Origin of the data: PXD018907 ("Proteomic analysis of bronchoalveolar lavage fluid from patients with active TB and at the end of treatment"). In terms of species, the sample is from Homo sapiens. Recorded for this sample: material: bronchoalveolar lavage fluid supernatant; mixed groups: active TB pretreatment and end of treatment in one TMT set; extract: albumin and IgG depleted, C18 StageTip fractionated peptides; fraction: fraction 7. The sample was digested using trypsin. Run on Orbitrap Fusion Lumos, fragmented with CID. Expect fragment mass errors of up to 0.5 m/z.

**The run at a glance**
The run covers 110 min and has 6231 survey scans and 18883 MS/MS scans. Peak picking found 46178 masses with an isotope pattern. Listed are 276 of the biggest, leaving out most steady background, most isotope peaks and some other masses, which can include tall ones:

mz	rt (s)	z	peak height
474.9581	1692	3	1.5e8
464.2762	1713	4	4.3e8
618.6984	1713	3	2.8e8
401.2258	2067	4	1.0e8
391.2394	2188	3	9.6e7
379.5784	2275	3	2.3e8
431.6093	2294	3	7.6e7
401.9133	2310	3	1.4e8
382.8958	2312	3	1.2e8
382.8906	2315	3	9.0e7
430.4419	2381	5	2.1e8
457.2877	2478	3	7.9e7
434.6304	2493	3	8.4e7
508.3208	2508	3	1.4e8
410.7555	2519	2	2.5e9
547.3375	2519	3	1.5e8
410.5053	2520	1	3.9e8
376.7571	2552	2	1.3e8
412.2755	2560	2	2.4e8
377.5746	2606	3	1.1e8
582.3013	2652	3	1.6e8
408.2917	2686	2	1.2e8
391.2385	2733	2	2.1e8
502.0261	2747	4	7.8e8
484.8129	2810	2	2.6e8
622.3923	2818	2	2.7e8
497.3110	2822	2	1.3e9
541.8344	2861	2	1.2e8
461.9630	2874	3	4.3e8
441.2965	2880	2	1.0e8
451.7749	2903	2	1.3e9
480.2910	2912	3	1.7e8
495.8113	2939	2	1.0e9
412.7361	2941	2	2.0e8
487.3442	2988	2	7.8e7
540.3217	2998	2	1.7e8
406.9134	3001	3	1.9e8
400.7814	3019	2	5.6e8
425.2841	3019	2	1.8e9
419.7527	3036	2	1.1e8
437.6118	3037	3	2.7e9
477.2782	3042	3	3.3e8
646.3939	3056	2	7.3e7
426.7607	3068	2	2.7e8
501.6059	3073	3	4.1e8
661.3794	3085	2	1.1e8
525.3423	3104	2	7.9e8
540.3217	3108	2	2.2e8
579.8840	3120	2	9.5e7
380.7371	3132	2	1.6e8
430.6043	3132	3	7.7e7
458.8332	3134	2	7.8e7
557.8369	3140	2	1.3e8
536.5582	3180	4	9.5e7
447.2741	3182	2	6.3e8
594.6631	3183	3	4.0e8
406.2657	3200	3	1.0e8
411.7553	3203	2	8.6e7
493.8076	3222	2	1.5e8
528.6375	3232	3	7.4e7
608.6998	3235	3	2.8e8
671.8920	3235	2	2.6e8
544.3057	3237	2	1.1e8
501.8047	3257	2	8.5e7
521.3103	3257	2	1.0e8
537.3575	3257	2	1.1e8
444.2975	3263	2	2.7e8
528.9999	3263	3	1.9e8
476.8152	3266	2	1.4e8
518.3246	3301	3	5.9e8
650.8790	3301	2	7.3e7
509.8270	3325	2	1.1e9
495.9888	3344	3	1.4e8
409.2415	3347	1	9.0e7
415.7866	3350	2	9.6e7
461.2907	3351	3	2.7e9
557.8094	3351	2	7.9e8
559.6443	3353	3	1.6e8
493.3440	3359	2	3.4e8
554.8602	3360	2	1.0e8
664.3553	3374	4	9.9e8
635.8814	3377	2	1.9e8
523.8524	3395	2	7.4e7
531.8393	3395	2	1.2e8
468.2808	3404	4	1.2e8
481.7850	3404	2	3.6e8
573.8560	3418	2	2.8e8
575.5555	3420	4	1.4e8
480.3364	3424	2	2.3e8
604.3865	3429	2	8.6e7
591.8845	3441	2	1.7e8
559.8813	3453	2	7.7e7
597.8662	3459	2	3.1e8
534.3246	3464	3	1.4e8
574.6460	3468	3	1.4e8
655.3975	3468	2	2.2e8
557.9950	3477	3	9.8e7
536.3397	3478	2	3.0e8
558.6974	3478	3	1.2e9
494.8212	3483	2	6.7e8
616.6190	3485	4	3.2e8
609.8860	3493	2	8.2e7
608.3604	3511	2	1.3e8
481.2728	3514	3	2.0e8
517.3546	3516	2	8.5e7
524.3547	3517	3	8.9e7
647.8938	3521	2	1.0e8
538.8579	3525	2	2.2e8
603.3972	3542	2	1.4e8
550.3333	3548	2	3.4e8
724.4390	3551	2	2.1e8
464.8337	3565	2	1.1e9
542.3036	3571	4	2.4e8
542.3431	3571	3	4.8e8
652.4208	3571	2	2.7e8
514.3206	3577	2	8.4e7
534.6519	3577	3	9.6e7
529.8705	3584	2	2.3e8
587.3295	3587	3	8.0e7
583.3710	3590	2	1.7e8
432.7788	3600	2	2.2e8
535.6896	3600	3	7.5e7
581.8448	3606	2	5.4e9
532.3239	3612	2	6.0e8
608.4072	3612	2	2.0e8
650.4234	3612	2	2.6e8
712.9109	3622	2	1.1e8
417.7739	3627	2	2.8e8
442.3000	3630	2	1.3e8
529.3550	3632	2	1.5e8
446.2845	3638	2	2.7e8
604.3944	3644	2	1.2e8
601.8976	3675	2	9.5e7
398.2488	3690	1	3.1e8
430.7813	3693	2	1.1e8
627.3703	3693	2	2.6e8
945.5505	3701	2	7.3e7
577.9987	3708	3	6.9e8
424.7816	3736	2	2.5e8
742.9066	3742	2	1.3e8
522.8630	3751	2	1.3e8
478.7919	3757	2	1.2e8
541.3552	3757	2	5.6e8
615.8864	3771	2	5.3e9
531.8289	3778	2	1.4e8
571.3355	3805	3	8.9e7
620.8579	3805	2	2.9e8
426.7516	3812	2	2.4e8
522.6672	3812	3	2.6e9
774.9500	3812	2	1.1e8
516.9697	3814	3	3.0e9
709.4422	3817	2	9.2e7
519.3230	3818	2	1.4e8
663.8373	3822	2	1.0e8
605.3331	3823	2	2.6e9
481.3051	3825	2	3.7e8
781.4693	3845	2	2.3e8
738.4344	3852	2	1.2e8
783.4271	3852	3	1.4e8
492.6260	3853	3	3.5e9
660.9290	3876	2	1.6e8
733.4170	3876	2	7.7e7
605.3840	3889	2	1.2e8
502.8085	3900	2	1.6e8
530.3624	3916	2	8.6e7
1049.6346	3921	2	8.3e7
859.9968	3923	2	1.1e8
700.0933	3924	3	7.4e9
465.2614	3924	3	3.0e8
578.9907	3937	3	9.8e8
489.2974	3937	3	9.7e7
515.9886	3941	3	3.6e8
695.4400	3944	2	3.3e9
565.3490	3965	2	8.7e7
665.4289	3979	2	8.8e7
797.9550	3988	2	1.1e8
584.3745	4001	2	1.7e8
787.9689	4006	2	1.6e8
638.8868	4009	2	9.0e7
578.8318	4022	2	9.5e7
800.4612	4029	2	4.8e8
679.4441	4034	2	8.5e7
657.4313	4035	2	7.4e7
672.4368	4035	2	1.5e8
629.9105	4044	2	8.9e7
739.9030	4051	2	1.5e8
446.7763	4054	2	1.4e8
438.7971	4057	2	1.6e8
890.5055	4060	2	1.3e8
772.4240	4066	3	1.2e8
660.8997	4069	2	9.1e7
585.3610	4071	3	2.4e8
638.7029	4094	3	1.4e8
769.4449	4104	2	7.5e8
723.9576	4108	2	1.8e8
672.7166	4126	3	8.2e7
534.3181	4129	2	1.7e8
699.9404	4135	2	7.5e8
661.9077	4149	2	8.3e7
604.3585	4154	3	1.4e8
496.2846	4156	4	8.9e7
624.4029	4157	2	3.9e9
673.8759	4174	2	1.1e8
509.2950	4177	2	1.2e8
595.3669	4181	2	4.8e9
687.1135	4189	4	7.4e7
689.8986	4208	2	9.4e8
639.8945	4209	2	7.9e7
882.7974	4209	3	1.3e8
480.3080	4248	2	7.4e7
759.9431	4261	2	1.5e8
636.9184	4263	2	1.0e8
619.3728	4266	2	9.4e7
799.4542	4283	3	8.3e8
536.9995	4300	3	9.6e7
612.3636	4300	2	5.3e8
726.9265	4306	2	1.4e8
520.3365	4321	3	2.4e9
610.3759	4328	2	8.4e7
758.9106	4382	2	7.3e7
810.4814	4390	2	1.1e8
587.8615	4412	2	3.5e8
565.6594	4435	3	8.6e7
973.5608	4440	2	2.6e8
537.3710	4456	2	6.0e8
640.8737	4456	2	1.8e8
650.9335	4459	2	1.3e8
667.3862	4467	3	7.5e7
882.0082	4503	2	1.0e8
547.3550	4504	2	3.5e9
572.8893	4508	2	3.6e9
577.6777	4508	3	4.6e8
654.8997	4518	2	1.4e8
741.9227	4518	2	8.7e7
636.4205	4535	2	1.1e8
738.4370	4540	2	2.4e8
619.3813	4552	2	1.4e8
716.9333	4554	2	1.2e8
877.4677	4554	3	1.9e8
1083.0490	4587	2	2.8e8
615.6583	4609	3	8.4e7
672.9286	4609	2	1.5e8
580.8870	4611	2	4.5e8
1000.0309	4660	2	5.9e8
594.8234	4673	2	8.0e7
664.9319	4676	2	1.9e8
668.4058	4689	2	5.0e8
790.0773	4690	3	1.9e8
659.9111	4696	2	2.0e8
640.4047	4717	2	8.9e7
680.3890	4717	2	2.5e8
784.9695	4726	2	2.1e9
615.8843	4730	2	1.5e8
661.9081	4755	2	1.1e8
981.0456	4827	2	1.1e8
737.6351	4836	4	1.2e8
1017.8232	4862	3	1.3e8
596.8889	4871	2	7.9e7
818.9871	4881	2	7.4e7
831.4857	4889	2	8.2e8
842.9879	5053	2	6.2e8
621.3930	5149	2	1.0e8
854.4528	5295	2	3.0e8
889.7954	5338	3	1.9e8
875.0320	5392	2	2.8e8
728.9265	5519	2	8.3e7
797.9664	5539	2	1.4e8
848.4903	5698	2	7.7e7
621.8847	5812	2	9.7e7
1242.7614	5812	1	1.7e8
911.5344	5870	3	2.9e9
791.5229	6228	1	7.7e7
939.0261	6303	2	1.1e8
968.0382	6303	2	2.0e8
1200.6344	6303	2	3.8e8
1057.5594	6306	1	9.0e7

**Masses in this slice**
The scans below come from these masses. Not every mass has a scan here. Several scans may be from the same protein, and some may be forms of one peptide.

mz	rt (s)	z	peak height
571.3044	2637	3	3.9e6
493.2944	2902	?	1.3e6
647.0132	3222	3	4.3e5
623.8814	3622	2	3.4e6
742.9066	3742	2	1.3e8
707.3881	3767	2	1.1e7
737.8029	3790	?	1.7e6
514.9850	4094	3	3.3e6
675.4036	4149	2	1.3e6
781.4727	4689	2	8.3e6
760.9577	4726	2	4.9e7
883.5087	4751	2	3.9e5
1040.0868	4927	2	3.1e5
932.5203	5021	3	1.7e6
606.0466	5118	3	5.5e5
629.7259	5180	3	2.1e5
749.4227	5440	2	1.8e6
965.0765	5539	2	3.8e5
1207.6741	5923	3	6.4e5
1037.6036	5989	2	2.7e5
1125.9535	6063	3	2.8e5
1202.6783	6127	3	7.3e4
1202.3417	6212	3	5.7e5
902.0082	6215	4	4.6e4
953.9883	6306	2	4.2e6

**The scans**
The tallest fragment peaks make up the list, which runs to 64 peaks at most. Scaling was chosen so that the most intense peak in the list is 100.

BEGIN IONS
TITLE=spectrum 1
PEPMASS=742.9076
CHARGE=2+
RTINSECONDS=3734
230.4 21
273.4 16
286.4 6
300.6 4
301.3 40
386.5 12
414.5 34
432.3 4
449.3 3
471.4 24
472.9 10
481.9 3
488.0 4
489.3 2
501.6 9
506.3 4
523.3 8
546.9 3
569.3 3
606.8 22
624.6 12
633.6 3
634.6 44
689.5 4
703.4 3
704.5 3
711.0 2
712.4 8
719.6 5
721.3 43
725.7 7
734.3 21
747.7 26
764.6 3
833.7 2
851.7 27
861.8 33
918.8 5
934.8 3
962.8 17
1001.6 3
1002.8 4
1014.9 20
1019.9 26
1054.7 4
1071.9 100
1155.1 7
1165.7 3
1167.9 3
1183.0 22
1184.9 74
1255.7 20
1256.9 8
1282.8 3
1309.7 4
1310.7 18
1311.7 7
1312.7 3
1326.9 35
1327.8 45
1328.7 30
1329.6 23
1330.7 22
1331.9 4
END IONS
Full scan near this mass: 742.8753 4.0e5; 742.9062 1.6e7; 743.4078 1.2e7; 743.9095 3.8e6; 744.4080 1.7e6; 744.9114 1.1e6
Putative peptide: (+229.16)-AIGYLNTGYQR (0.99)
Protein: Alpha-2-macroglobulin (A2M, P01023)
Fragment ions:
ion	m/z
a1+	273.4
y2-NH3+	286.4
b1+	301.3
a2+	386.5
b2+	414.5
b3+	471.4
y4-NH3+	506.3
y4+	523.3
a4+	606.8
y5+	624.6
b4+	634.6
prec-H2O++	734.3
b5+	747.7
y7+	851.7
b6+	861.8
a7+	934.8
b7+	962.8
b8-NH3+	1002.8
y8+	1014.9
b8+	1019.9
y9-NH3+	1054.7
y9+	1071.9
y10-NH3+	1167.9
b9+	1183.0
y10+	1184.9
b10+	1310.7
b10+ iso1	1311.7

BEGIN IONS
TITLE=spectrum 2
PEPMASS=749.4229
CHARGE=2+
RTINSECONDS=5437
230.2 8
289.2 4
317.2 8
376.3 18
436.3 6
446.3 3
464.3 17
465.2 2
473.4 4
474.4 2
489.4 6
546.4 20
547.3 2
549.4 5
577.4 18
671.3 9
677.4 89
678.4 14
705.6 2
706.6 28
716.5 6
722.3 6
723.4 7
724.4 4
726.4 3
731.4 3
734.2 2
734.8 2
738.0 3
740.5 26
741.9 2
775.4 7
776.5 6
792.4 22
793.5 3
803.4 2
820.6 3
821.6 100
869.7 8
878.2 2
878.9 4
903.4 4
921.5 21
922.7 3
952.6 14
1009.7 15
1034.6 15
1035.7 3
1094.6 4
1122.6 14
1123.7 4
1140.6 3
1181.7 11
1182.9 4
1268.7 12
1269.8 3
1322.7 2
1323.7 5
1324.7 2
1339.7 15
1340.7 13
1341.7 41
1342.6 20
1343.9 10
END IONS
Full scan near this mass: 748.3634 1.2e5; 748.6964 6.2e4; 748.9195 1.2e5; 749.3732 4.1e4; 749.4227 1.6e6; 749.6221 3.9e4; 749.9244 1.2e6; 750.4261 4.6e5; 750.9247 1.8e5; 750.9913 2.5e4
Putative peptide: (+229.16)-SFLEDMGLK(+229.16) (0.99)
Protein: Alpha-2-macroglobulin (A2M, P01023)
Fragment ions:
ion	m/z
a1+	289.2
b1+	317.2
y1+	376.3
a2+	436.3
b2-H2O+	446.3
b2+	464.3
b2+ iso1	465.2
y2+	489.4
y3+	546.4
y3+ iso1	547.3
a3+	549.4
b3+	577.4
y4+	677.4
y4+ iso1	678.4
prec-H2O++	740.5
y5-NH3+	775.4
y5+	792.4
b5-H2O+	803.4
b5+	821.6
y6-H2O+	903.4
y6+	921.5
y6+ iso1	922.7
b6+	952.6
y7+	1034.6
y7+ iso1	1035.7
a8+	1094.6
b8+	1122.6
b8+ iso1	1123.7
y8+	1181.7
y8+ iso1	1182.9

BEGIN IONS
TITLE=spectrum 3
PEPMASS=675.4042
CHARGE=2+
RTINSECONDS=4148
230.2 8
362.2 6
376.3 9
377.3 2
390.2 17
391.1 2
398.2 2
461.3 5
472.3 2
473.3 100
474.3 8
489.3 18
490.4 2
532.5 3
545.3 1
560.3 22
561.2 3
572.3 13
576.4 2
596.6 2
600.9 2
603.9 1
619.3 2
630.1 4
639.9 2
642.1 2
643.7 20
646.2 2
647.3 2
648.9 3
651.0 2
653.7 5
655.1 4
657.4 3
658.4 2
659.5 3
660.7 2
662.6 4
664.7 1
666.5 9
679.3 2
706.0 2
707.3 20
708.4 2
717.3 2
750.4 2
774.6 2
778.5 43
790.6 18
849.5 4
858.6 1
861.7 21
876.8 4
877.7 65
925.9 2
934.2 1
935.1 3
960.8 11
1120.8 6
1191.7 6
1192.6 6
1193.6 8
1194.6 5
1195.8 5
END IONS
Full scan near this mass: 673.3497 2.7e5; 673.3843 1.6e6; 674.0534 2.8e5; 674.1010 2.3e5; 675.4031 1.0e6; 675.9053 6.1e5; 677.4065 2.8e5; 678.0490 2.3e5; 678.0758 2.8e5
Putative peptide: (+229.16)-C(+57.02)VAFAVPK(+229.16) (0.99)
Protein: Alpha-2-macroglobulin (A2M, P01023)
Fragment ions:
ion	m/z
a1+	362.2
y1+	376.3
y1+ iso1	377.3
b1+	390.2
b1+ iso1	391.1
a2+	461.3
y2+	473.3
y2+ iso1	474.3
b2+	489.3
b2+ iso1	490.4
b3+	560.3
b3+ iso1	561.2
y3+	572.3
y4+	643.7
prec-H2O++	666.5
b4+	707.3
b4+ iso1	708.4
b5+	778.5
y5+	790.6
a6+	849.5
y6+	861.7
b6+	877.7
y7+	960.8

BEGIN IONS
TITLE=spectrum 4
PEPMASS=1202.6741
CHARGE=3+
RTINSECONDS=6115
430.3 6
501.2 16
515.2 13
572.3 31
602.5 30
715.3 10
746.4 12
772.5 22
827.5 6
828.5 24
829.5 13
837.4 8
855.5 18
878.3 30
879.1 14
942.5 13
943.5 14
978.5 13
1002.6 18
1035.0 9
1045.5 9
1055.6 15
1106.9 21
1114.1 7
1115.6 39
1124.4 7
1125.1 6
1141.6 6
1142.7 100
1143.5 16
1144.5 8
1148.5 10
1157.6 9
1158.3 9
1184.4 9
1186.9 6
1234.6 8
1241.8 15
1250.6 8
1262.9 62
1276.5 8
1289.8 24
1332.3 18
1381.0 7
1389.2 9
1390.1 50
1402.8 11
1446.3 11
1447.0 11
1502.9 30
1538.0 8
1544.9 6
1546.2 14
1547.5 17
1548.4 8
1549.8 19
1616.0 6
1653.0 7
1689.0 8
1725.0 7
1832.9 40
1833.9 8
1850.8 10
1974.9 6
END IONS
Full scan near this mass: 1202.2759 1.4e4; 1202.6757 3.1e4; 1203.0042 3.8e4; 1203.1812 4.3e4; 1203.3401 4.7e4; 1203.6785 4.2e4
Putative peptide: (+229.16)-AVDQSVLLMK(+229.16)PDAELSASSVYN(+0.98)LLPEK(+229.16) (0.99)
Protein: Alpha-2-macroglobulin (A2M, P01023)
Fragment ions:
ion	m/z
b3+	515.2
y3+	602.5
y4+	715.3
b10++	772.5
y5+	828.5
b12++	878.3
b7+	942.5
y6+	943.5
b14++	978.5
b15++	1035.0
b8+	1055.6
b17++	1114.1
b18++	1157.6
b9+	1186.9
b20-H2O++	1241.8
b20++	1250.6
y19++	1276.5
b21++	1332.3
y21++	1389.2
b22++	1390.1
b23++	1446.3
b24++	1502.9
y12+ or y24-NH3++	1538.0
y24++	1546.2
b26++	1616.0

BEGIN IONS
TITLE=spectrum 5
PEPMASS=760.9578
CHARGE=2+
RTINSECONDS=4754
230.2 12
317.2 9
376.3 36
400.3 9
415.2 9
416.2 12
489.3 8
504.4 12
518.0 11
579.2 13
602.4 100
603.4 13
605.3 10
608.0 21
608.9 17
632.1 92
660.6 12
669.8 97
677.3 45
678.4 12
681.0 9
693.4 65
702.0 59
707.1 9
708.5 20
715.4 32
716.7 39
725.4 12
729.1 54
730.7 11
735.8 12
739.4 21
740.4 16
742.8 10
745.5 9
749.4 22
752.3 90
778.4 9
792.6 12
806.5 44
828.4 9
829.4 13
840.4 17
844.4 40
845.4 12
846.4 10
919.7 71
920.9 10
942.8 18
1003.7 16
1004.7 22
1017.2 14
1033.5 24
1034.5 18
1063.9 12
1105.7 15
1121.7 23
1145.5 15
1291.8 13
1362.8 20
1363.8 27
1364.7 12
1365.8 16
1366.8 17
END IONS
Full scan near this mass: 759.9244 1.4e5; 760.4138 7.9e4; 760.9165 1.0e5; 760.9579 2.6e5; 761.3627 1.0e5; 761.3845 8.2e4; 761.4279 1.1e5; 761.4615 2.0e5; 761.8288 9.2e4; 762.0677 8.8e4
Relative to scan 4, the neutral mass is about 2085.10 Da lighter. Recurring here: that scan's y3+, y4+ and y5+.
Putative peptide: (+229.16)-SVYNLLPEK(+229.16) (0.99)
Protein: Alpha-2-macroglobulin (A2M, P01023)
Fragment ions:
ion	m/z
b1+	317.2
y1+	376.3
b2+	416.2
b3+	579.2
y3+	602.4
y3+ iso1	603.4
b4+	693.4
y4+	715.4
prec-H2O++	752.3
a5+	778.4
b5+	806.5
y5+	828.4
b6+	919.7
y7+	1105.7

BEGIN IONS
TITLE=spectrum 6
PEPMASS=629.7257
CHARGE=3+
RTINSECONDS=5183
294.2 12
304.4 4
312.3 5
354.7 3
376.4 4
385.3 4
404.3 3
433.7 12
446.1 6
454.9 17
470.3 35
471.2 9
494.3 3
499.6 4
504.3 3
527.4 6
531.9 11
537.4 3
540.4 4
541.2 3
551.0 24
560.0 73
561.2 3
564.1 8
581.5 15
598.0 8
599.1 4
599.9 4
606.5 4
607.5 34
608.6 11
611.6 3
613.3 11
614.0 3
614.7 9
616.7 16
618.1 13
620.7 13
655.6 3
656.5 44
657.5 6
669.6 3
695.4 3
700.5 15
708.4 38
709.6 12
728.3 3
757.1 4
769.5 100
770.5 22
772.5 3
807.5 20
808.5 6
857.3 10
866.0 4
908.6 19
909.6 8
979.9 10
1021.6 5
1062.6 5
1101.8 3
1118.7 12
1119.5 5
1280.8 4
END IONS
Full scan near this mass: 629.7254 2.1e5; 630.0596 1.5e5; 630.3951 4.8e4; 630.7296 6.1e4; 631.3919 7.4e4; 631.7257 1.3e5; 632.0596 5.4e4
Putative peptide: (+229.16)-ALLEIPLTVTHPVVR (0.99)
Protein: Alpha-2-macroglobulin (A2M, P01023)
Fragment ions:
ion	m/z
y5++	304.4
y6++	354.7
y7++	404.3
y8++	454.9
y4+	470.3
y4+ iso1	471.2
b3+	527.4
b8-H2O++	531.9
y10-H2O++	551.0
y10++	560.0
b9-H2O++	581.5
y5+	607.5
y5+ iso1	608.6
y11++	616.7
b4+	656.5
b4+ iso1	657.5
b11-H2O++	700.5
y6+	708.4
b5+	769.5
b5+ iso1	770.5
y7+	807.5
y7+ iso1	808.5
b14++	857.3
y8+	908.6
y8+ iso1	909.6
y9+	1021.6
y10+	1118.7
y10+ iso1	1119.5
b10+	1280.8

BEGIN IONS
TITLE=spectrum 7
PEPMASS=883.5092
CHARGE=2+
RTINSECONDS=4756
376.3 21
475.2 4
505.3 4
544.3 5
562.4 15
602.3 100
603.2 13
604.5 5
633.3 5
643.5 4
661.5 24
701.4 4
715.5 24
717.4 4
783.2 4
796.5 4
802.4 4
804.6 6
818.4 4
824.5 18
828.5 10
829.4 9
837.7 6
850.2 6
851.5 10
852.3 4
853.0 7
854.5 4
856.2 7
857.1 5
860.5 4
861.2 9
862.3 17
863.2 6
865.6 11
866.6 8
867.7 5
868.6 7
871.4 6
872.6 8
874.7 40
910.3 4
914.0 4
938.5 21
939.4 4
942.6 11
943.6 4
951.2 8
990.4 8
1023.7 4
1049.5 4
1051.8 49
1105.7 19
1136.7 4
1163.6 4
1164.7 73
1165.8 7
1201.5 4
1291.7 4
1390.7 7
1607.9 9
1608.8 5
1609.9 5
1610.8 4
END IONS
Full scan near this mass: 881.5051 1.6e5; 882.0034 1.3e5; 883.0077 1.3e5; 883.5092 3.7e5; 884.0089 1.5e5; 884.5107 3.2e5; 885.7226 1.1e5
Compared with scan 5, the neutral mass is about 245.10 Da heavier. Shared peaks include scan 5's y1+, y3+, y4+, y5+ and y7+. Moved by the same mass: scan 5's b1+ to 562.4 (b4+ here), b2+ to 661.5 (b5+ here), b3+ to 824.5 (b6+ here), b4+ to 938.5 (b7+ here), b6+ to 1164.7 (b9+ here).
Putative peptide: (+229.16)-SASSVYNLLPEK(+229.16) (0.99)
Protein: Alpha-2-macroglobulin (A2M, P01023)
Fragment ions:
ion	m/z
y1+	376.3
b3+	475.2
y2+	505.3
b4-H2O+	544.3
b4+	562.4
y3+	602.3
y3+ iso1	603.2
a5+	633.3
b5-H2O+	643.5
b5+	661.5
y4+	715.5
a6+	796.5
b6+	824.5
y5+	828.5
prec-H2O++	874.7
b7+	938.5
b7+ iso1	939.4
y6+	942.6
y6+ iso1	943.6
a8+	1023.7
y7+	1105.7
a9+	1136.7
b9+	1164.7
b9+ iso1	1165.8
y9+	1291.7
b11+	1390.7

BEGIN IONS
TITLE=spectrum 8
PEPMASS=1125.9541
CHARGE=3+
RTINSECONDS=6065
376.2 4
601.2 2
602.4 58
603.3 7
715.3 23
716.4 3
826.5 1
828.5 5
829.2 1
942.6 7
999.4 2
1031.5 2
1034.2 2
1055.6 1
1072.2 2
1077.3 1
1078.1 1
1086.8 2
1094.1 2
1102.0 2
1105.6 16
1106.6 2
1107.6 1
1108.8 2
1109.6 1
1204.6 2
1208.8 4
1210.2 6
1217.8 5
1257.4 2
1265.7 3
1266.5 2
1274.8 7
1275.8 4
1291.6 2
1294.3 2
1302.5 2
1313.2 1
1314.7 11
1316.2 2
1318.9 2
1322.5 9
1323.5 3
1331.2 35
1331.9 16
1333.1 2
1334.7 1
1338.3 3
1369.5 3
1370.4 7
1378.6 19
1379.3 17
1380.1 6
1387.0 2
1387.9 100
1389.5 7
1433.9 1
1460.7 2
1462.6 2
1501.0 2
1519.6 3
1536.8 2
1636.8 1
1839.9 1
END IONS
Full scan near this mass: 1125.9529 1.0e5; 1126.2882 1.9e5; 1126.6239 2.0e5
Against scan 4, the neutral mass is about 230.16 Da lighter. The peaks in common include scan 4's y3+, y4+ and y5+. Shifted by that mass, divided by the ion's charge: scan 4's b23++ to 1331.2, b24++ to 1387.9.
Putative peptide: AVDQSVLLMK(+229.16)PDAELSASSVYNLLPEK(+229.16) (0.99)
Protein: Alpha-2-macroglobulin (A2M, P01023)
Fragment ions:
ion	m/z
y1+	376.2
y3+	602.4
y3+ iso1	603.3
y4+	715.3
y4+ iso1	716.4
y5+	828.5
y6+	942.6
b19++	1086.8
y7+	1105.6
y7+ iso1	1106.6
b21-H2O++	1208.8
y18++	1210.2
b21++	1217.8
b22-H2O++	1265.7
y9+	1291.6
b10+	1314.7
b23-H2O++	1322.5
b23++	1331.2
y10+	1378.6
b24++	1387.9
y12-NH3+	1519.6
b15+	1839.9

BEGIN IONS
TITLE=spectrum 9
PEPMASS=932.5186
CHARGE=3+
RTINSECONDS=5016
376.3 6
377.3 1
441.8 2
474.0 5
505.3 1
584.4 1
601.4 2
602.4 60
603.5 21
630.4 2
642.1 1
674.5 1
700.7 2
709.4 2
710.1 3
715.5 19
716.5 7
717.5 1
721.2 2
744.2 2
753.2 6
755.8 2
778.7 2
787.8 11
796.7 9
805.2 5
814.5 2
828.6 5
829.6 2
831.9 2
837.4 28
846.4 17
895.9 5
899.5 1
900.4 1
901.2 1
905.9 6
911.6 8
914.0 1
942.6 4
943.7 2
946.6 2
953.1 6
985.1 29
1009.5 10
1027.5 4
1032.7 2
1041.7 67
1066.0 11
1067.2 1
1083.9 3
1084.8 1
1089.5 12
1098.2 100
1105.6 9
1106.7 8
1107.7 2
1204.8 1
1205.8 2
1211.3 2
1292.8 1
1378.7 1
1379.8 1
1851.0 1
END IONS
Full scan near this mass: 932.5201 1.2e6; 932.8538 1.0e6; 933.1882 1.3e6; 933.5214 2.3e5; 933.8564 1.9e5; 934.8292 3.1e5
Compared with scan 8, this peptide measures about 580.31 Da lighter. Recurring here: that scan's y1+, y3+, y4+, y5+, y6+ and y7+. Moved by the same mass, divided by the ion's charge: that scan's b19++ to 796.7 (b11++ here).
Putative peptide: (+229.16)-M(+15.99)K(+229.16)PDAELSASSVYNLLPEK(+229.16) (0.95)
Protein: Alpha-2-macroglobulin (A2M, P01023)
Fragment ions:
ion	m/z
y1+	376.3
b4++	474.0
y2+	505.3
y3+	602.4
y3+ iso1	603.5
b9++	709.4
y4+	715.5
b10++	753.2
b11-H2O++ or b11-NH3++	787.8
b11++	796.7
b3-NH3+	814.5
y5+	828.6
y5+ iso1	829.6
b12-NH3++ or b12-H2O++	837.4
b12++	846.4
y6+	942.6
y6+ iso1	943.7
b4+	946.6
y7+	1105.6
y7+ iso1	1106.7
y8+	1204.8

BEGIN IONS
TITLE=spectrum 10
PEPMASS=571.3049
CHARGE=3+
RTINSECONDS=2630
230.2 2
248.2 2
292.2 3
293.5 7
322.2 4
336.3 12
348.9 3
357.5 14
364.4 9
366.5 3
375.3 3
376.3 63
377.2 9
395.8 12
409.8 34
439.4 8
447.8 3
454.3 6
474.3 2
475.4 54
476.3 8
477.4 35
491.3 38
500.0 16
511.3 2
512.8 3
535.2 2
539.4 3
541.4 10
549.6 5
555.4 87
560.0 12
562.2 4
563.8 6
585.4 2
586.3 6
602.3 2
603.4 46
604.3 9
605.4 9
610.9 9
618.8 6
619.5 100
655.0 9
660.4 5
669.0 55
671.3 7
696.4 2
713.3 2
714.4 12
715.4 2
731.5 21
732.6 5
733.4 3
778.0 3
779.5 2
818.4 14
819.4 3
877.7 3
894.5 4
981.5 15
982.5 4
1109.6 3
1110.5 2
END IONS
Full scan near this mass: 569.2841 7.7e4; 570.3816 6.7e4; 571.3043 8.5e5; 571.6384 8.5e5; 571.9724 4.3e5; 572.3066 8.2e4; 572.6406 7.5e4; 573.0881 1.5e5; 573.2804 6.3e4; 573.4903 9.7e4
Putative peptide: (+229.16)-SHGC(+57.02)FYQQVK(+229.16) (0.99)
Protein: Alpha-2-macroglobulin (A2M, P01023)
Fragment ions:
ion	m/z
b4++	336.3
y1+	376.3
y1+ iso1	377.2
b5++	409.8
y5++	447.8
b2+	454.3
y2+	475.4
y2+ iso1	476.3
b6++	491.3
b3+	511.3
b7++	555.4
y3+	603.4
y3+ iso1	604.3
b8++	619.5
b9++	669.0
b4+	671.3
y4-NH3+	714.4
y4-NH3+ iso1	715.4
y4+	731.5
y4+ iso1	732.6
b5+	818.4
b5+ iso1	819.4
y5+	894.5
b6+	981.5
b6+ iso1	982.5
b7+	1109.6
b7+ iso1	1110.5

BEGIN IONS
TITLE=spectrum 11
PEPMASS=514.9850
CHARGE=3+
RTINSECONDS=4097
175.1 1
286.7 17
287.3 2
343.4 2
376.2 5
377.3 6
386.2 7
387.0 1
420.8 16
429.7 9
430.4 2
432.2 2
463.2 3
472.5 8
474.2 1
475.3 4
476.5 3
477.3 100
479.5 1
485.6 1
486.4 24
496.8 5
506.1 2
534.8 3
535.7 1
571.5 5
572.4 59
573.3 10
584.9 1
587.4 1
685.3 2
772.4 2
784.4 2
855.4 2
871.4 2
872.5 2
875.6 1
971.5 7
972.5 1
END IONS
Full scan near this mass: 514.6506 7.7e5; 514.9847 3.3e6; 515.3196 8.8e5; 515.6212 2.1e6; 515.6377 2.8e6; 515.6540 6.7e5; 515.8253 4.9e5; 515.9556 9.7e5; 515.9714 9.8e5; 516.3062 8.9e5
Putative peptide: (+229.16)-GHFSISIPVK(+229.16) (0.99)
Protein: Alpha-2-macroglobulin (A2M, P01023)
Fragment ions:
ion	m/z
y3++ or b3++	286.7
y1+	376.2
b5-H2O++	377.3
b5++	386.2
b6-H2O++	420.8
b6++	429.7
y2+	475.3
b7-H2O++	477.3
b7++	486.4
b8++	534.8
y3+	572.4
y3+ iso1	573.3
y4+	685.3
y5+	772.4
b7+	971.5

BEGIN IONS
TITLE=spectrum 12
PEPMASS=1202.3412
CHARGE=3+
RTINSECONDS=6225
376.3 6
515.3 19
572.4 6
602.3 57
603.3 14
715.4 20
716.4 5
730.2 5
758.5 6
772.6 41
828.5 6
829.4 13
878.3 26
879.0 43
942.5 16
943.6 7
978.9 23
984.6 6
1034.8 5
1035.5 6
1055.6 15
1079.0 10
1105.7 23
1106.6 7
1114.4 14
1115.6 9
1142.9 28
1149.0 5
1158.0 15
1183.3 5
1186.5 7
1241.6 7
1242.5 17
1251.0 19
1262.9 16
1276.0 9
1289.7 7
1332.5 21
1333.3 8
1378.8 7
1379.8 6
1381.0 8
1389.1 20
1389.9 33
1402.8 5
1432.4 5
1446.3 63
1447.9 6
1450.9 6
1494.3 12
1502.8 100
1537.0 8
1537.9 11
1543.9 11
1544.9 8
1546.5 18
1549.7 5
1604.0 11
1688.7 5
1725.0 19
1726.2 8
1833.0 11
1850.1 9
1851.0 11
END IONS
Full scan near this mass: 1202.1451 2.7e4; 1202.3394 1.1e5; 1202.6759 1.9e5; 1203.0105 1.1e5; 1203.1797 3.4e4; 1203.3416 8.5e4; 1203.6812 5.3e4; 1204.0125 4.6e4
Against scan 8, this peptide measures about 229.16 Da heavier. Recurring here: that scan's y1+, y3+, y4+, y5+, y7+ and y10+. Shifted by that mass: scan 8's b10+ to 1543.9.
Putative peptide: (+229.16)-AVDQSVLLMK(+229.16)PDAELSASSVYNLLPEK(+229.16) (0.99)
Protein: Alpha-2-macroglobulin (A2M, P01023)
Fragment ions:
ion	m/z
y1+	376.3
b3+	515.3
y3+	602.3
y3+ iso1	603.3
y4+	715.4
y4+ iso1	716.4
b5+	730.2
b10++	772.6
y5+	828.5
b6+	829.4
y6+ or b7+	942.5
b14++	978.9
b15++	1035.5
b8+	1055.6
b16++	1079.0
y7+	1105.7
y7+ iso1	1106.6
b17++	1114.4
b18++	1158.0
b9+	1186.5
b20-H2O++	1241.6
b20++	1251.0
y19++	1276.0
y20++ or b21++	1332.5
y10+	1378.8
b22++ or y21++	1389.1
b10+	1543.9
b10+ iso1	1544.9
y15-NH3+	1833.0
y15+	1850.1
y15+ iso1	1851.0

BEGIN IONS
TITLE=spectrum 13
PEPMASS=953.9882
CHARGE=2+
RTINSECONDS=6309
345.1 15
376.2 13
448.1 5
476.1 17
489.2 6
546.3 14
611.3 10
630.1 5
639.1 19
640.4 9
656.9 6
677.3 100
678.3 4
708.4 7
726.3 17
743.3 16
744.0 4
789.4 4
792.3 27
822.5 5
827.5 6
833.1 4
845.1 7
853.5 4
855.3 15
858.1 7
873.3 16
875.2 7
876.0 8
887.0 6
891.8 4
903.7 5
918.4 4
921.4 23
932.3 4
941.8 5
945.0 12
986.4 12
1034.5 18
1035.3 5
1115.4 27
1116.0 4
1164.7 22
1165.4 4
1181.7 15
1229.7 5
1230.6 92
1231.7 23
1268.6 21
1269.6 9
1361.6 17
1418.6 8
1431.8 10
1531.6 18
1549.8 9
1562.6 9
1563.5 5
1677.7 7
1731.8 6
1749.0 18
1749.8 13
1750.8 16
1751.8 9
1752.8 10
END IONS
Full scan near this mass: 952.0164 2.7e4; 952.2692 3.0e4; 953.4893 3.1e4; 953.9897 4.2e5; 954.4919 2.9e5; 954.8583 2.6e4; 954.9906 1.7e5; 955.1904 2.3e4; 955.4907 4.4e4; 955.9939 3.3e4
Relative to scan 2, this peptide measures about 409.13 Da heavier. The peaks in common include that scan's y1+, y2+, y3+, y4+, y5+, y6+, y7+ and y8+. Shifted by that mass: that scan's b1+ to 726.3 (b4+ here), b2+ to 873.3 (b5+ here), b3+ to 986.4 (b6+ here), b5+ to 1230.6 (b8+ here), b6+ to 1361.6 (b9+ here).
Putative peptide: (+229.16)-DMYSFLEDMGLK(+229.16) (0.99)
Protein: Alpha-2-macroglobulin (A2M, P01023)
Fragment ions:
ion	m/z
b1+	345.1
y1+	376.2
a2+	448.1
b2+	476.1
y2+	489.2
y3+	546.3
a3+	611.3
b3+	639.1
y4+	677.3
y4+ iso1	678.3
b4+	726.3
y5+	792.3
b5-H2O+	855.3
b5+	873.3
y6+	921.4
prec-H2O++	945.0
b6+	986.4
y7+	1034.5
b7+	1115.4
y8+	1181.7
b8+	1230.6
b8+ iso1	1231.7
y9+	1268.6
y9+ iso1	1269.6
b9+	1361.6
b10+	1418.6
y10+	1431.8
b11+	1531.6
y11+	1562.6
y11+ iso1	1563.5

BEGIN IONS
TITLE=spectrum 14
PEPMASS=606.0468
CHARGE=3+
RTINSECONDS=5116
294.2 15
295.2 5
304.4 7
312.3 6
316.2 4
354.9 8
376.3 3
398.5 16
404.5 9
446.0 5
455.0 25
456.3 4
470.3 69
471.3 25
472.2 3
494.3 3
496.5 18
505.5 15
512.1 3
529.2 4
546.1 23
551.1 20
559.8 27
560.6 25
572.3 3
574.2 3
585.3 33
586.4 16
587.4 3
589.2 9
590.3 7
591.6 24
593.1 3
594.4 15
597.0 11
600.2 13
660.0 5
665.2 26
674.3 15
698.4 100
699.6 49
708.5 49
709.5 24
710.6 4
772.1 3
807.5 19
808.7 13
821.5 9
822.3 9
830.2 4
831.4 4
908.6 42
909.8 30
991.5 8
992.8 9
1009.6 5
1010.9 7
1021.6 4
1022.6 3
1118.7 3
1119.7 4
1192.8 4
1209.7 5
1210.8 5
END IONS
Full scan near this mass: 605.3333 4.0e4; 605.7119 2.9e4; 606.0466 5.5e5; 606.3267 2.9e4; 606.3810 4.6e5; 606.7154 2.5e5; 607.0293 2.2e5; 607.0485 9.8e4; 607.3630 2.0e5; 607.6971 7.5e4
Compared with scan 6, this peptide measures about 71.04 Da lighter. The peaks in common include scan 6's y4+, y6+, y6++, y7+, y7++, y9+, y10+ and y10++. Moved by the same mass, divided by the ion's charge: that scan's b3+ to 456.3 (b2+ here), b4+ to 585.3 (b3+ here), b5+ to 698.4 (b4+ here), b10+ to 1209.7 (b9+ here), b14++ to 821.5 (b13++ here).
Putative peptide: (+229.16)-LLEIPLTVTHPVVR (0.99)
Protein: Alpha-2-macroglobulin (A2M, P01023)
Fragment ions:
ion	m/z
y6++	354.9
b5++	398.5
y7++	404.5
y8++ or b6++	455.0
b2+	456.3
y4+	470.3
y4+ iso1	471.3
b7-H2O++	496.5
b7++	505.5
b8-H2O++	546.1
y10++	559.8
b3+	585.3
b3+ iso1	586.4
y5-H2O+	589.2
prec-H2O+++	600.2
b10++	674.3
b4+	698.4
b4+ iso1	699.6
y6+	708.5
y6+ iso1	709.5
b12++	772.1
y7+	807.5
b13++	821.5
b6+ or y8+	908.6
b7+	1009.6
y9+	1021.6
y9+ iso1	1022.6
y10+	1118.7
b9+	1209.7

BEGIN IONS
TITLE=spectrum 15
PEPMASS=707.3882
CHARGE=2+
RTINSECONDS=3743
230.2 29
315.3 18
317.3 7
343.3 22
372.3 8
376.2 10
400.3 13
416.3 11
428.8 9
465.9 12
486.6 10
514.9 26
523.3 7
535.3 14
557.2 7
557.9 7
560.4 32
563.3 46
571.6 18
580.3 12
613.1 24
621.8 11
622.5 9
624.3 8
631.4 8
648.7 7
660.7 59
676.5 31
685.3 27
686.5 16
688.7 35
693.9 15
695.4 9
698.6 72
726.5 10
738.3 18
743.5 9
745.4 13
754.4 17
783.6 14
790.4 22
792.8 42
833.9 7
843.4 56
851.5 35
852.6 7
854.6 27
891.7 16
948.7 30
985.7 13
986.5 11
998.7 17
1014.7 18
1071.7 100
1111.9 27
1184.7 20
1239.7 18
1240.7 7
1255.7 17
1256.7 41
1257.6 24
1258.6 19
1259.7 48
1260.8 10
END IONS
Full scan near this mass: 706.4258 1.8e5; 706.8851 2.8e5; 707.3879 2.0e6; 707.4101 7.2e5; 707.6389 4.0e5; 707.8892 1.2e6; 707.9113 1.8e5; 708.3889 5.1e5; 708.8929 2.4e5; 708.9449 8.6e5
Compared with scan 1, this peptide measures about 71.04 Da lighter. Recurring here: that scan's y4+, y5+, y7+, y8+ and y9+. Moved by the same mass: scan 1's b2+ to 343.3 (b1+ here), b3+ to 400.3 (b2+ here), b4+ to 563.3 (b3+ here), b5+ to 676.5 (b4+ here), b6+ to 790.4 (b5+ here).
Putative peptide: (+229.16)-IGYLNTGYQR (0.99)
Protein: Alpha-2-macroglobulin (A2M, P01023)
Fragment ions:
ion	m/z
a1+	315.3
b1+	343.3
a2+	372.3
b2+	400.3
y4+	523.3
a3+	535.3
b3+	563.3
y5+	624.3
a4+	648.7
b4+	676.5
prec-H2O++	698.6
y6+	738.3
b5+	790.4
y7+	851.5
y7+ iso1	852.6
b6+	891.7
b7+	948.7
y8+	1014.7
y9+	1071.7
b9+	1239.7
b9+ iso1	1240.7

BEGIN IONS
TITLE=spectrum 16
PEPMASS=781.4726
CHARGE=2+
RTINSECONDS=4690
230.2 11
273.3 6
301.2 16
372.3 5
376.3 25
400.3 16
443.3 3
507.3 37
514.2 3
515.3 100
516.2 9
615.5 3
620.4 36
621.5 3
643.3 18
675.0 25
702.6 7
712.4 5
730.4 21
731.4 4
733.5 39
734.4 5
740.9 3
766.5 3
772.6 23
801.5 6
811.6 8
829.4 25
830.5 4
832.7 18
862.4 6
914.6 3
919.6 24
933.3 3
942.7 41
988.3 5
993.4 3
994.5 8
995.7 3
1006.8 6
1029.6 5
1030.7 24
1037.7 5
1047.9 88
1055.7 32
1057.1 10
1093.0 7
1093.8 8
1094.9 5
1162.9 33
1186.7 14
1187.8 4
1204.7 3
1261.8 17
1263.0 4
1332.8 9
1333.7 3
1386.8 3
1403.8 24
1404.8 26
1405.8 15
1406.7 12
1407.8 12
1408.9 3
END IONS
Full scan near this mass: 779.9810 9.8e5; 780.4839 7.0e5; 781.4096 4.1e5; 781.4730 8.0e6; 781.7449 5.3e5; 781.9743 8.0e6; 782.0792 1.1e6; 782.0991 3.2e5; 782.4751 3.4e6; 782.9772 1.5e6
Compared with scan 12, this peptide measures about 2043.07 Da lighter. Shared peaks include that scan's b3+, b5+, b6+, b8+, b9+ and y1+.
Putative peptide: (+229.16)-AVDQSVLLMK(+229.16) (0.99)
Protein: Alpha-2-macroglobulin (A2M, P01023) (or a close relative)
Fragment ions:
ion	m/z
a1+	273.3
b1+	301.2
a2+	372.3
y1+	376.3
b2+	400.3
y2+	507.3
b3+	515.3
b3+ iso1	516.2
a4+	615.5
y3+	620.4
y3+ iso1	621.5
b4+	643.3
b5-H2O+	712.4
b5+	730.4
b5+ iso1	731.4
y4+	733.5
y4+ iso1	734.4
prec-H2O++	772.6
a6+	801.5
b6+	829.4
b6+ iso1	830.5
y5+	832.7
a7+	914.6
y6+	919.6
b7+	942.7
y7-H2O+	1029.6
y7-NH3+	1030.7
b8-H2O+	1037.7
y7+	1047.9
b8+	1055.7
b9+	1186.7
b9+ iso1	1187.8
y9+	1261.8
y9+ iso1	1263.0

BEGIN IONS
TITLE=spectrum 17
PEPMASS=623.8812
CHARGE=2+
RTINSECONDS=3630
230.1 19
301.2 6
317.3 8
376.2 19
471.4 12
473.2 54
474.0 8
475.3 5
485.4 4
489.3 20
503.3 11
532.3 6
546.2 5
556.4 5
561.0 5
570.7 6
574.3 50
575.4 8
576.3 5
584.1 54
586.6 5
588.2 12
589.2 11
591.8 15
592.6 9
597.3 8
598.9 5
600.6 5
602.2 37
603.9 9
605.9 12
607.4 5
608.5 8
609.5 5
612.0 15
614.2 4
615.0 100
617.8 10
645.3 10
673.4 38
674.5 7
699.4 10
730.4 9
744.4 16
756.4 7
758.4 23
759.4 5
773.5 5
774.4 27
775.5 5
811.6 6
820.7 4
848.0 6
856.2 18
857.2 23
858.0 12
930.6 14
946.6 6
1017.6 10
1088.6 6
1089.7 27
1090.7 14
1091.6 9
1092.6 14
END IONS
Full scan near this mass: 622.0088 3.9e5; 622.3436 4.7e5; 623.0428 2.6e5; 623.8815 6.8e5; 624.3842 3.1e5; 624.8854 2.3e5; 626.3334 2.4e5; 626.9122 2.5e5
Putative peptide: (+229.16)-SWAVTPK(+229.16) (0.98)
Protein: Alpha-2-macroglobulin (A2M, P01023) (or a close relative)
Fragment ions:
ion	m/z
b1+	317.3
y1+	376.2
y2+	473.2
a2+	475.3
b2-H2O+	485.4
b2+	503.3
a3+	546.2
y3+	574.3
y3+ iso1	575.4
prec-H2O++	615.0
a4+	645.3
y4+ or b4+	673.4
y5+	744.4
b5-H2O+	756.4
b5+	774.4
b5+ iso1	775.5
y6+	930.6

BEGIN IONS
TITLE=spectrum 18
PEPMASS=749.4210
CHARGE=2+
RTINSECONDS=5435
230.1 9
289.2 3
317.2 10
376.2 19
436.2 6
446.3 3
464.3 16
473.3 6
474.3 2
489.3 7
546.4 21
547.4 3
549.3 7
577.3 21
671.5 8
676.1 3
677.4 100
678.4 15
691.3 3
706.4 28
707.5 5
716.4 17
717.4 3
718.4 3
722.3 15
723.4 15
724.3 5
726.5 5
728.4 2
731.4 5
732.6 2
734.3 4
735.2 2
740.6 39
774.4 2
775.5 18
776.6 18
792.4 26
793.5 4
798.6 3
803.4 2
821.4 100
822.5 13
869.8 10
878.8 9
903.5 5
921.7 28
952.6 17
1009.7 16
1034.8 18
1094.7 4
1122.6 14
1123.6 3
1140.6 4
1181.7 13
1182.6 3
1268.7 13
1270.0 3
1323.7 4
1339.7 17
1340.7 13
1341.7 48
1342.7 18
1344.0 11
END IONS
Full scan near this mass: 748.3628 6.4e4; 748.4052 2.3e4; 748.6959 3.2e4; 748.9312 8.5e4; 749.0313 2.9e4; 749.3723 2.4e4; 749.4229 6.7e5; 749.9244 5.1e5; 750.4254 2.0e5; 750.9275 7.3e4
The same precursor as scan 2 and at about the same time. Shared peaks include scan 2's b5+, b8+, y1+, y2+, y3+, y4+, y5+ and y8+.
Putative peptide: (+229.16)-SFLEDMGLK(+229.16) (0.99)
Protein: Alpha-2-macroglobulin (A2M, P01023)
Fragment ions:
ion	m/z
a1+	289.2
b1+	317.2
y1+	376.2
a2+	436.2
b2-H2O+	446.3
b2+	464.3
y2+	489.3
y3+	546.4
y3+ iso1	547.4
a3+	549.3
b3+	577.3
y4+	677.4
y4+ iso1	678.4
b4+	706.4
b4+ iso1	707.5
prec-H2O++	740.6
y5-H2O+	774.4
y5-NH3+	775.5
y5+	792.4
b5-H2O+	803.4
b5+	821.4
b5+ iso1	822.5
y6-H2O+	903.5
b8+	1122.6
b8+ iso1	1123.6
y8+	1181.7
y8+ iso1	1182.6

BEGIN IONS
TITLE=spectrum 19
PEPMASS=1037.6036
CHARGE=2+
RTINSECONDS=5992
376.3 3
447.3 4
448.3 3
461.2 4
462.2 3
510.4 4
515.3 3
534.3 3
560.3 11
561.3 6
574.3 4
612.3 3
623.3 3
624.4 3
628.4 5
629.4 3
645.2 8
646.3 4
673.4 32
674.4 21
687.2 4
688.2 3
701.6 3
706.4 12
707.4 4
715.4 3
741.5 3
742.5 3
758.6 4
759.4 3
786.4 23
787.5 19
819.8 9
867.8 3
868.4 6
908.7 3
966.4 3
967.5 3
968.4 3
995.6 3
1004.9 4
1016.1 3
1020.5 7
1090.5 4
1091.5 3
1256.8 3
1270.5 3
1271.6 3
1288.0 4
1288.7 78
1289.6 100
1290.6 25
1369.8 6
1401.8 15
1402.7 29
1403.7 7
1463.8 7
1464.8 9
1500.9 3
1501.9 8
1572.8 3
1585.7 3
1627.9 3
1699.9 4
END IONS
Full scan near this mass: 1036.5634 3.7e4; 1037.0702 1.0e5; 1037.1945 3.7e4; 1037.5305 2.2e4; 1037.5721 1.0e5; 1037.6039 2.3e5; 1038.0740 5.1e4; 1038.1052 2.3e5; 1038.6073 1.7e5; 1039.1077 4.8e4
Putative peptide: LLIYAVLPTGDVIGDSAK(+229.16) (0.99)
Protein: Alpha-2-macroglobulin (A2M, P01023)
Fragment ions:
ion	m/z
y1+	376.3
y2+	447.3
y3+	534.3
b5+	574.3
b6+	673.4
y12++	701.6
y5+	706.4
y5+ iso1	707.4
a7+	758.6
b7+	786.4
y6+	819.8
y9+	1090.5
y9+ iso1	1091.5
y11-NH3+	1271.6
y11+	1288.7
y12+	1401.8
y13+	1500.9
b16+	1627.9

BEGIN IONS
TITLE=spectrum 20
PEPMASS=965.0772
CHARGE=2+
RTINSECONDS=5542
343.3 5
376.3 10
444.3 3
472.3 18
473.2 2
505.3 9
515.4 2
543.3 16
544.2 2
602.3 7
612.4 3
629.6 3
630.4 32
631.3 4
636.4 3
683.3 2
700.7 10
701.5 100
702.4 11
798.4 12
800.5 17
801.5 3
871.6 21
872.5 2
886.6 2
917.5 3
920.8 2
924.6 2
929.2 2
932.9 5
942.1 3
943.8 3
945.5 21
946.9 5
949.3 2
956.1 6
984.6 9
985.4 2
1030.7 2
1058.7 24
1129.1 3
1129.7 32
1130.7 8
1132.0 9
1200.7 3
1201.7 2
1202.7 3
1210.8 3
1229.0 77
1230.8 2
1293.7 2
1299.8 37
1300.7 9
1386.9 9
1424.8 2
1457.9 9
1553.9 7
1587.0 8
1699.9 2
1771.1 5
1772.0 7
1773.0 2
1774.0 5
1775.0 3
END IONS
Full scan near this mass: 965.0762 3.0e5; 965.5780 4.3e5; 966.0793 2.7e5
Putative peptide: (+229.16)-LEASPAFLAVPVEK(+229.16) (0.99)
Protein: Alpha-2-macroglobulin (A2M, P01023)
Fragment ions:
ion	m/z
b1+	343.3
y1+	376.3
a2+	444.3
b2+	472.3
b2+ iso1	473.2
y2+	505.3
a3+	515.4
b3+	543.3
b3+ iso1	544.2
a4+	602.3
b4-H2O+	612.4
b4+	630.4
b4+ iso1	631.3
y4+	701.5
y4+ iso1	702.4
b6+	798.4
y5+	800.5
y5+ iso1	801.5
y6+	871.6
y6+ iso1	872.5
a7+	917.5
b7+	945.5
prec-H2O++	956.1
y7+	984.6
y7+ iso1	985.4
a8+	1030.7
b8+	1058.7
b9+	1129.7
b9+ iso1	1130.7
a10+	1200.7
y9+	1202.7
b10-H2O+	1210.8
y10+	1299.8
y10+ iso1	1300.7
y11+	1386.9
b12+	1424.8
y12+	1457.9
b13+	1553.9
y13+	1587.0

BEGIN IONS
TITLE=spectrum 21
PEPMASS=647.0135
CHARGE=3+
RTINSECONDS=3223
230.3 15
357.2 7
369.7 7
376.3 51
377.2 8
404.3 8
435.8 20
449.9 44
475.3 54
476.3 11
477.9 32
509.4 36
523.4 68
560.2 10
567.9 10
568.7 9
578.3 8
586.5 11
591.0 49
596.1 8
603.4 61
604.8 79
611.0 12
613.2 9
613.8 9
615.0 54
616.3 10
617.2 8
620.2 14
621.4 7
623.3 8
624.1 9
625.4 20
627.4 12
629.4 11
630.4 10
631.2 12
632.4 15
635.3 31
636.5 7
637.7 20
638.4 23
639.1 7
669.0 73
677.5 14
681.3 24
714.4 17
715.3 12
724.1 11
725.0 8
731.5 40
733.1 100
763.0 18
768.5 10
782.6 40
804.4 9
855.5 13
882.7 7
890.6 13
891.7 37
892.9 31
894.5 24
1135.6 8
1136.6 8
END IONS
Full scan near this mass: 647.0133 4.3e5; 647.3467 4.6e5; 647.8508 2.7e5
Against scan 10, this peptide measures about 227.13 Da heavier. Recurring here: scan 10's y1+, y2+, y3+, y4+ and y5+. Shifted by that mass, divided by the ion's charge: that scan's b2+ to 681.3 (b4+ here), b4++ to 449.9 (b6++ here), b5++ to 523.4 (b7++ here), b6++ to 604.8 (b8++ here), b7++ to 669.0 (b9++ here).
Putative peptide: (+229.16)-LNSHGC(+57.02)FYQQVK(+229.16) (0.99)
Protein: Alpha-2-macroglobulin (A2M, P01023)
Fragment ions:
ion	m/z
b5++	369.7
y1+	376.3
y1+ iso1	377.2
b6++	449.9
y2+	475.3
y2+ iso1	476.3
b7++	523.4
y3+	603.4
b8++	604.8
b9++	669.0
b4+	681.3
y4-NH3+	714.4
y4+	731.5
b10++	733.1
b11++	782.6
y5+	894.5

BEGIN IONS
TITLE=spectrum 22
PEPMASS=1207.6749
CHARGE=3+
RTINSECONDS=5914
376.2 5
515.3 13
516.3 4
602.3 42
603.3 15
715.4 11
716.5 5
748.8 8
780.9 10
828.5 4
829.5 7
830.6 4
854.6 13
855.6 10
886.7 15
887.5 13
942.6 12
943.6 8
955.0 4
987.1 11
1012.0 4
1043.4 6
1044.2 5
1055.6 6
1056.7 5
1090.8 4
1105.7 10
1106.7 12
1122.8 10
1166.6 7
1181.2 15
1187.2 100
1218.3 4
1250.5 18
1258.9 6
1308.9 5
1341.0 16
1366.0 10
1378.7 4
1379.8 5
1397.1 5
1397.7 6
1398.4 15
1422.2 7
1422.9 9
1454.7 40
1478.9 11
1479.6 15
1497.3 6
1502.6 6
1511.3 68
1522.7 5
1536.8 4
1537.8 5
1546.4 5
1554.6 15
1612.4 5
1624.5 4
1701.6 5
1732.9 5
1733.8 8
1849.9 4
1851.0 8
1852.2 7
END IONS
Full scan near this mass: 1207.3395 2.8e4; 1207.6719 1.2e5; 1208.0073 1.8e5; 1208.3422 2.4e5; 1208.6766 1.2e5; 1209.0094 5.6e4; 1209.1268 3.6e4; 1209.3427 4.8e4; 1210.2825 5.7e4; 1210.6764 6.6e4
Relative to scan 12, this peptide measures about 16.00 Da heavier. Recurring here: that scan's b8+, y1+, y3+, y4+, y5+, y7+, y10+ and y15+. Moved by the same mass, divided by the ion's charge: that scan's b10++ to 780.9, b20++ to 1258.9.
Putative peptide: (+229.16)-AVDQSVLLM(+15.99)K(+229.16)PDAELSASSVYNLLPEK(+229.16) (0.99)
Protein: Alpha-2-macroglobulin (A2M, P01023)
Fragment ions:
ion	m/z
y1+	376.2
b3+	515.3
b3+ iso1	516.3
y3+	602.3
y3+ iso1	603.3
y4+	715.4
y4+ iso1	716.5
b10++	780.9
y5+	828.5
b6+	829.5
b6+ iso1	830.6
b12++	886.7
y6+	942.6
y6+ iso1	943.6
b8+	1055.6
y7+	1105.7
b20++	1258.9
y10+	1378.7
b22++	1397.7
y12+	1536.8
y12+ iso1	1537.8
y15+	1849.9

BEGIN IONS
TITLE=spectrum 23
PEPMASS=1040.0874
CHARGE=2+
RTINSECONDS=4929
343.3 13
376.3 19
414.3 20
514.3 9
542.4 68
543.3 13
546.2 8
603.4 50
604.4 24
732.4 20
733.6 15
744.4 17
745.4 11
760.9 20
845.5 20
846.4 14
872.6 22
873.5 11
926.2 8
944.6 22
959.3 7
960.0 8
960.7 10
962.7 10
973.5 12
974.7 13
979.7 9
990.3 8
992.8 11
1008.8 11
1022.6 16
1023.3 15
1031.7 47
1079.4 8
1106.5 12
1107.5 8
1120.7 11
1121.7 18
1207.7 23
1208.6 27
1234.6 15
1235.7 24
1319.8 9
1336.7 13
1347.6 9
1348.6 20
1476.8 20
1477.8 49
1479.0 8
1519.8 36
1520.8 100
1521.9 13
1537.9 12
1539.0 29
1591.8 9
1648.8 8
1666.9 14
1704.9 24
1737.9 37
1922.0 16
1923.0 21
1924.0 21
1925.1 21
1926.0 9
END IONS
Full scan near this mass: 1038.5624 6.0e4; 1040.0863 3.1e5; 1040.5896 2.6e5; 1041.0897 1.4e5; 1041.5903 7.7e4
Putative peptide: (+229.16)-IAQW(+15.99)QSFQLEGGLK(+229.16) (0.90)
Protein: Alpha-2-macroglobulin (A2M, P01023)
Fragment ions:
ion	m/z
b1+	343.3
y1+	376.3
b2+	414.3
a3+	514.3
b3+	542.4
b3+ iso1	543.3
y3+	546.2
y4+	603.4
y5+	732.4
b4+	744.4
b4+ iso1	745.4
y6+	845.5
y6+ iso1	846.4
b5+	872.6
b5+ iso1	873.5
b6+	959.3
y7+	973.5
b7+	1106.5
b7+ iso1	1107.5
y8+	1120.7
y9+	1207.7
b8+	1234.6
b10+	1476.8
y11-H2O+	1519.8
y11-NH3+	1520.8
y11-NH3+ iso1	1521.9
y11+	1537.9
y12-NH3+	1648.8

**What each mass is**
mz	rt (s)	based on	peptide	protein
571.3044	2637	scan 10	(+229.16)-SHGC(+57.02)FYQQVK(+229.16)	A2M
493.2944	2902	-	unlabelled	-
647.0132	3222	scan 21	(+229.16)-LNSHGC(+57.02)FYQQVK(+229.16)	A2M
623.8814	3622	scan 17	(+229.16)-SWAVTPK(+229.16)	A2M (or a close relative)
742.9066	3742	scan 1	(+229.16)-AIGYLNTGYQR	A2M
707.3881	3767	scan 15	(+229.16)-IGYLNTGYQR	A2M
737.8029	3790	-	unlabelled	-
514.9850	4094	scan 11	(+229.16)-GHFSISIPVK(+229.16)	A2M
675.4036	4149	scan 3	(+229.16)-C(+57.02)VAFAVPK(+229.16)	A2M
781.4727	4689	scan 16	(+229.16)-AVDQSVLLMK(+229.16)	A2M (or a close relative)
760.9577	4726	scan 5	(+229.16)-SVYNLLPEK(+229.16)	A2M
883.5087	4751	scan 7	(+229.16)-SASSVYNLLPEK(+229.16)	A2M
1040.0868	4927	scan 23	(+229.16)-IAQW(+15.99)QSFQLEGGLK(+229.16)	A2M
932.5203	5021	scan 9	(+229.16)-M(+15.99)K(+229.16)PDAELSASSVYNLLPEK(+229.16)	A2M
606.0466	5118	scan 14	(+229.16)-LLEIPLTVTHPVVR	A2M
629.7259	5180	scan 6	(+229.16)-ALLEIPLTVTHPVVR	A2M
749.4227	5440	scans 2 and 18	(+229.16)-SFLEDMGLK(+229.16)	A2M
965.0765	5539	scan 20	(+229.16)-LEASPAFLAVPVEK(+229.16)	A2M
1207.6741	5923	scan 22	(+229.16)-AVDQSVLLM(+15.99)K(+229.16)PDAELSASSVYNLLPEK(+229.16)	A2M
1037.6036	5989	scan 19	LLIYAVLPTGDVIGDSAK(+229.16)	A2M
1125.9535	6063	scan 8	AVDQSVLLMK(+229.16)PDAELSASSVYNLLPEK(+229.16)	A2M
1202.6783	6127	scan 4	(+229.16)-AVDQSVLLMK(+229.16)PDAELSASSVYN(+0.98)LLPEK(+229.16)	A2M
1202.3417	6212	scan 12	(+229.16)-AVDQSVLLMK(+229.16)PDAELSASSVYNLLPEK(+229.16)	A2M
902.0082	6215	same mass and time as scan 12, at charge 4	(+229.16)-AVDQSVLLMK(+229.16)PDAELSASSVYNLLPEK(+229.16)	A2M
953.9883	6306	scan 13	(+229.16)-DMYSFLEDMGLK(+229.16)	A2M

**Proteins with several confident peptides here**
- Scans 1, 2, 3, 4, 5, 6, 7, 8, 9, 10, 11, 12, 13, 14, 15, 16, 17, 18, 19, 20, 21, 22 and 23: 19 peptides of Alpha-2-macroglobulin (A2M, P01023). These scans cover residues 86-93, 175-188, 294-305, 522-531, 540-557, 599-625, 665-676, 828-841, 857-863, 1004-1014 and 1108-1122 of its 1474 residues. 2 of the peptides could also come from a close relative.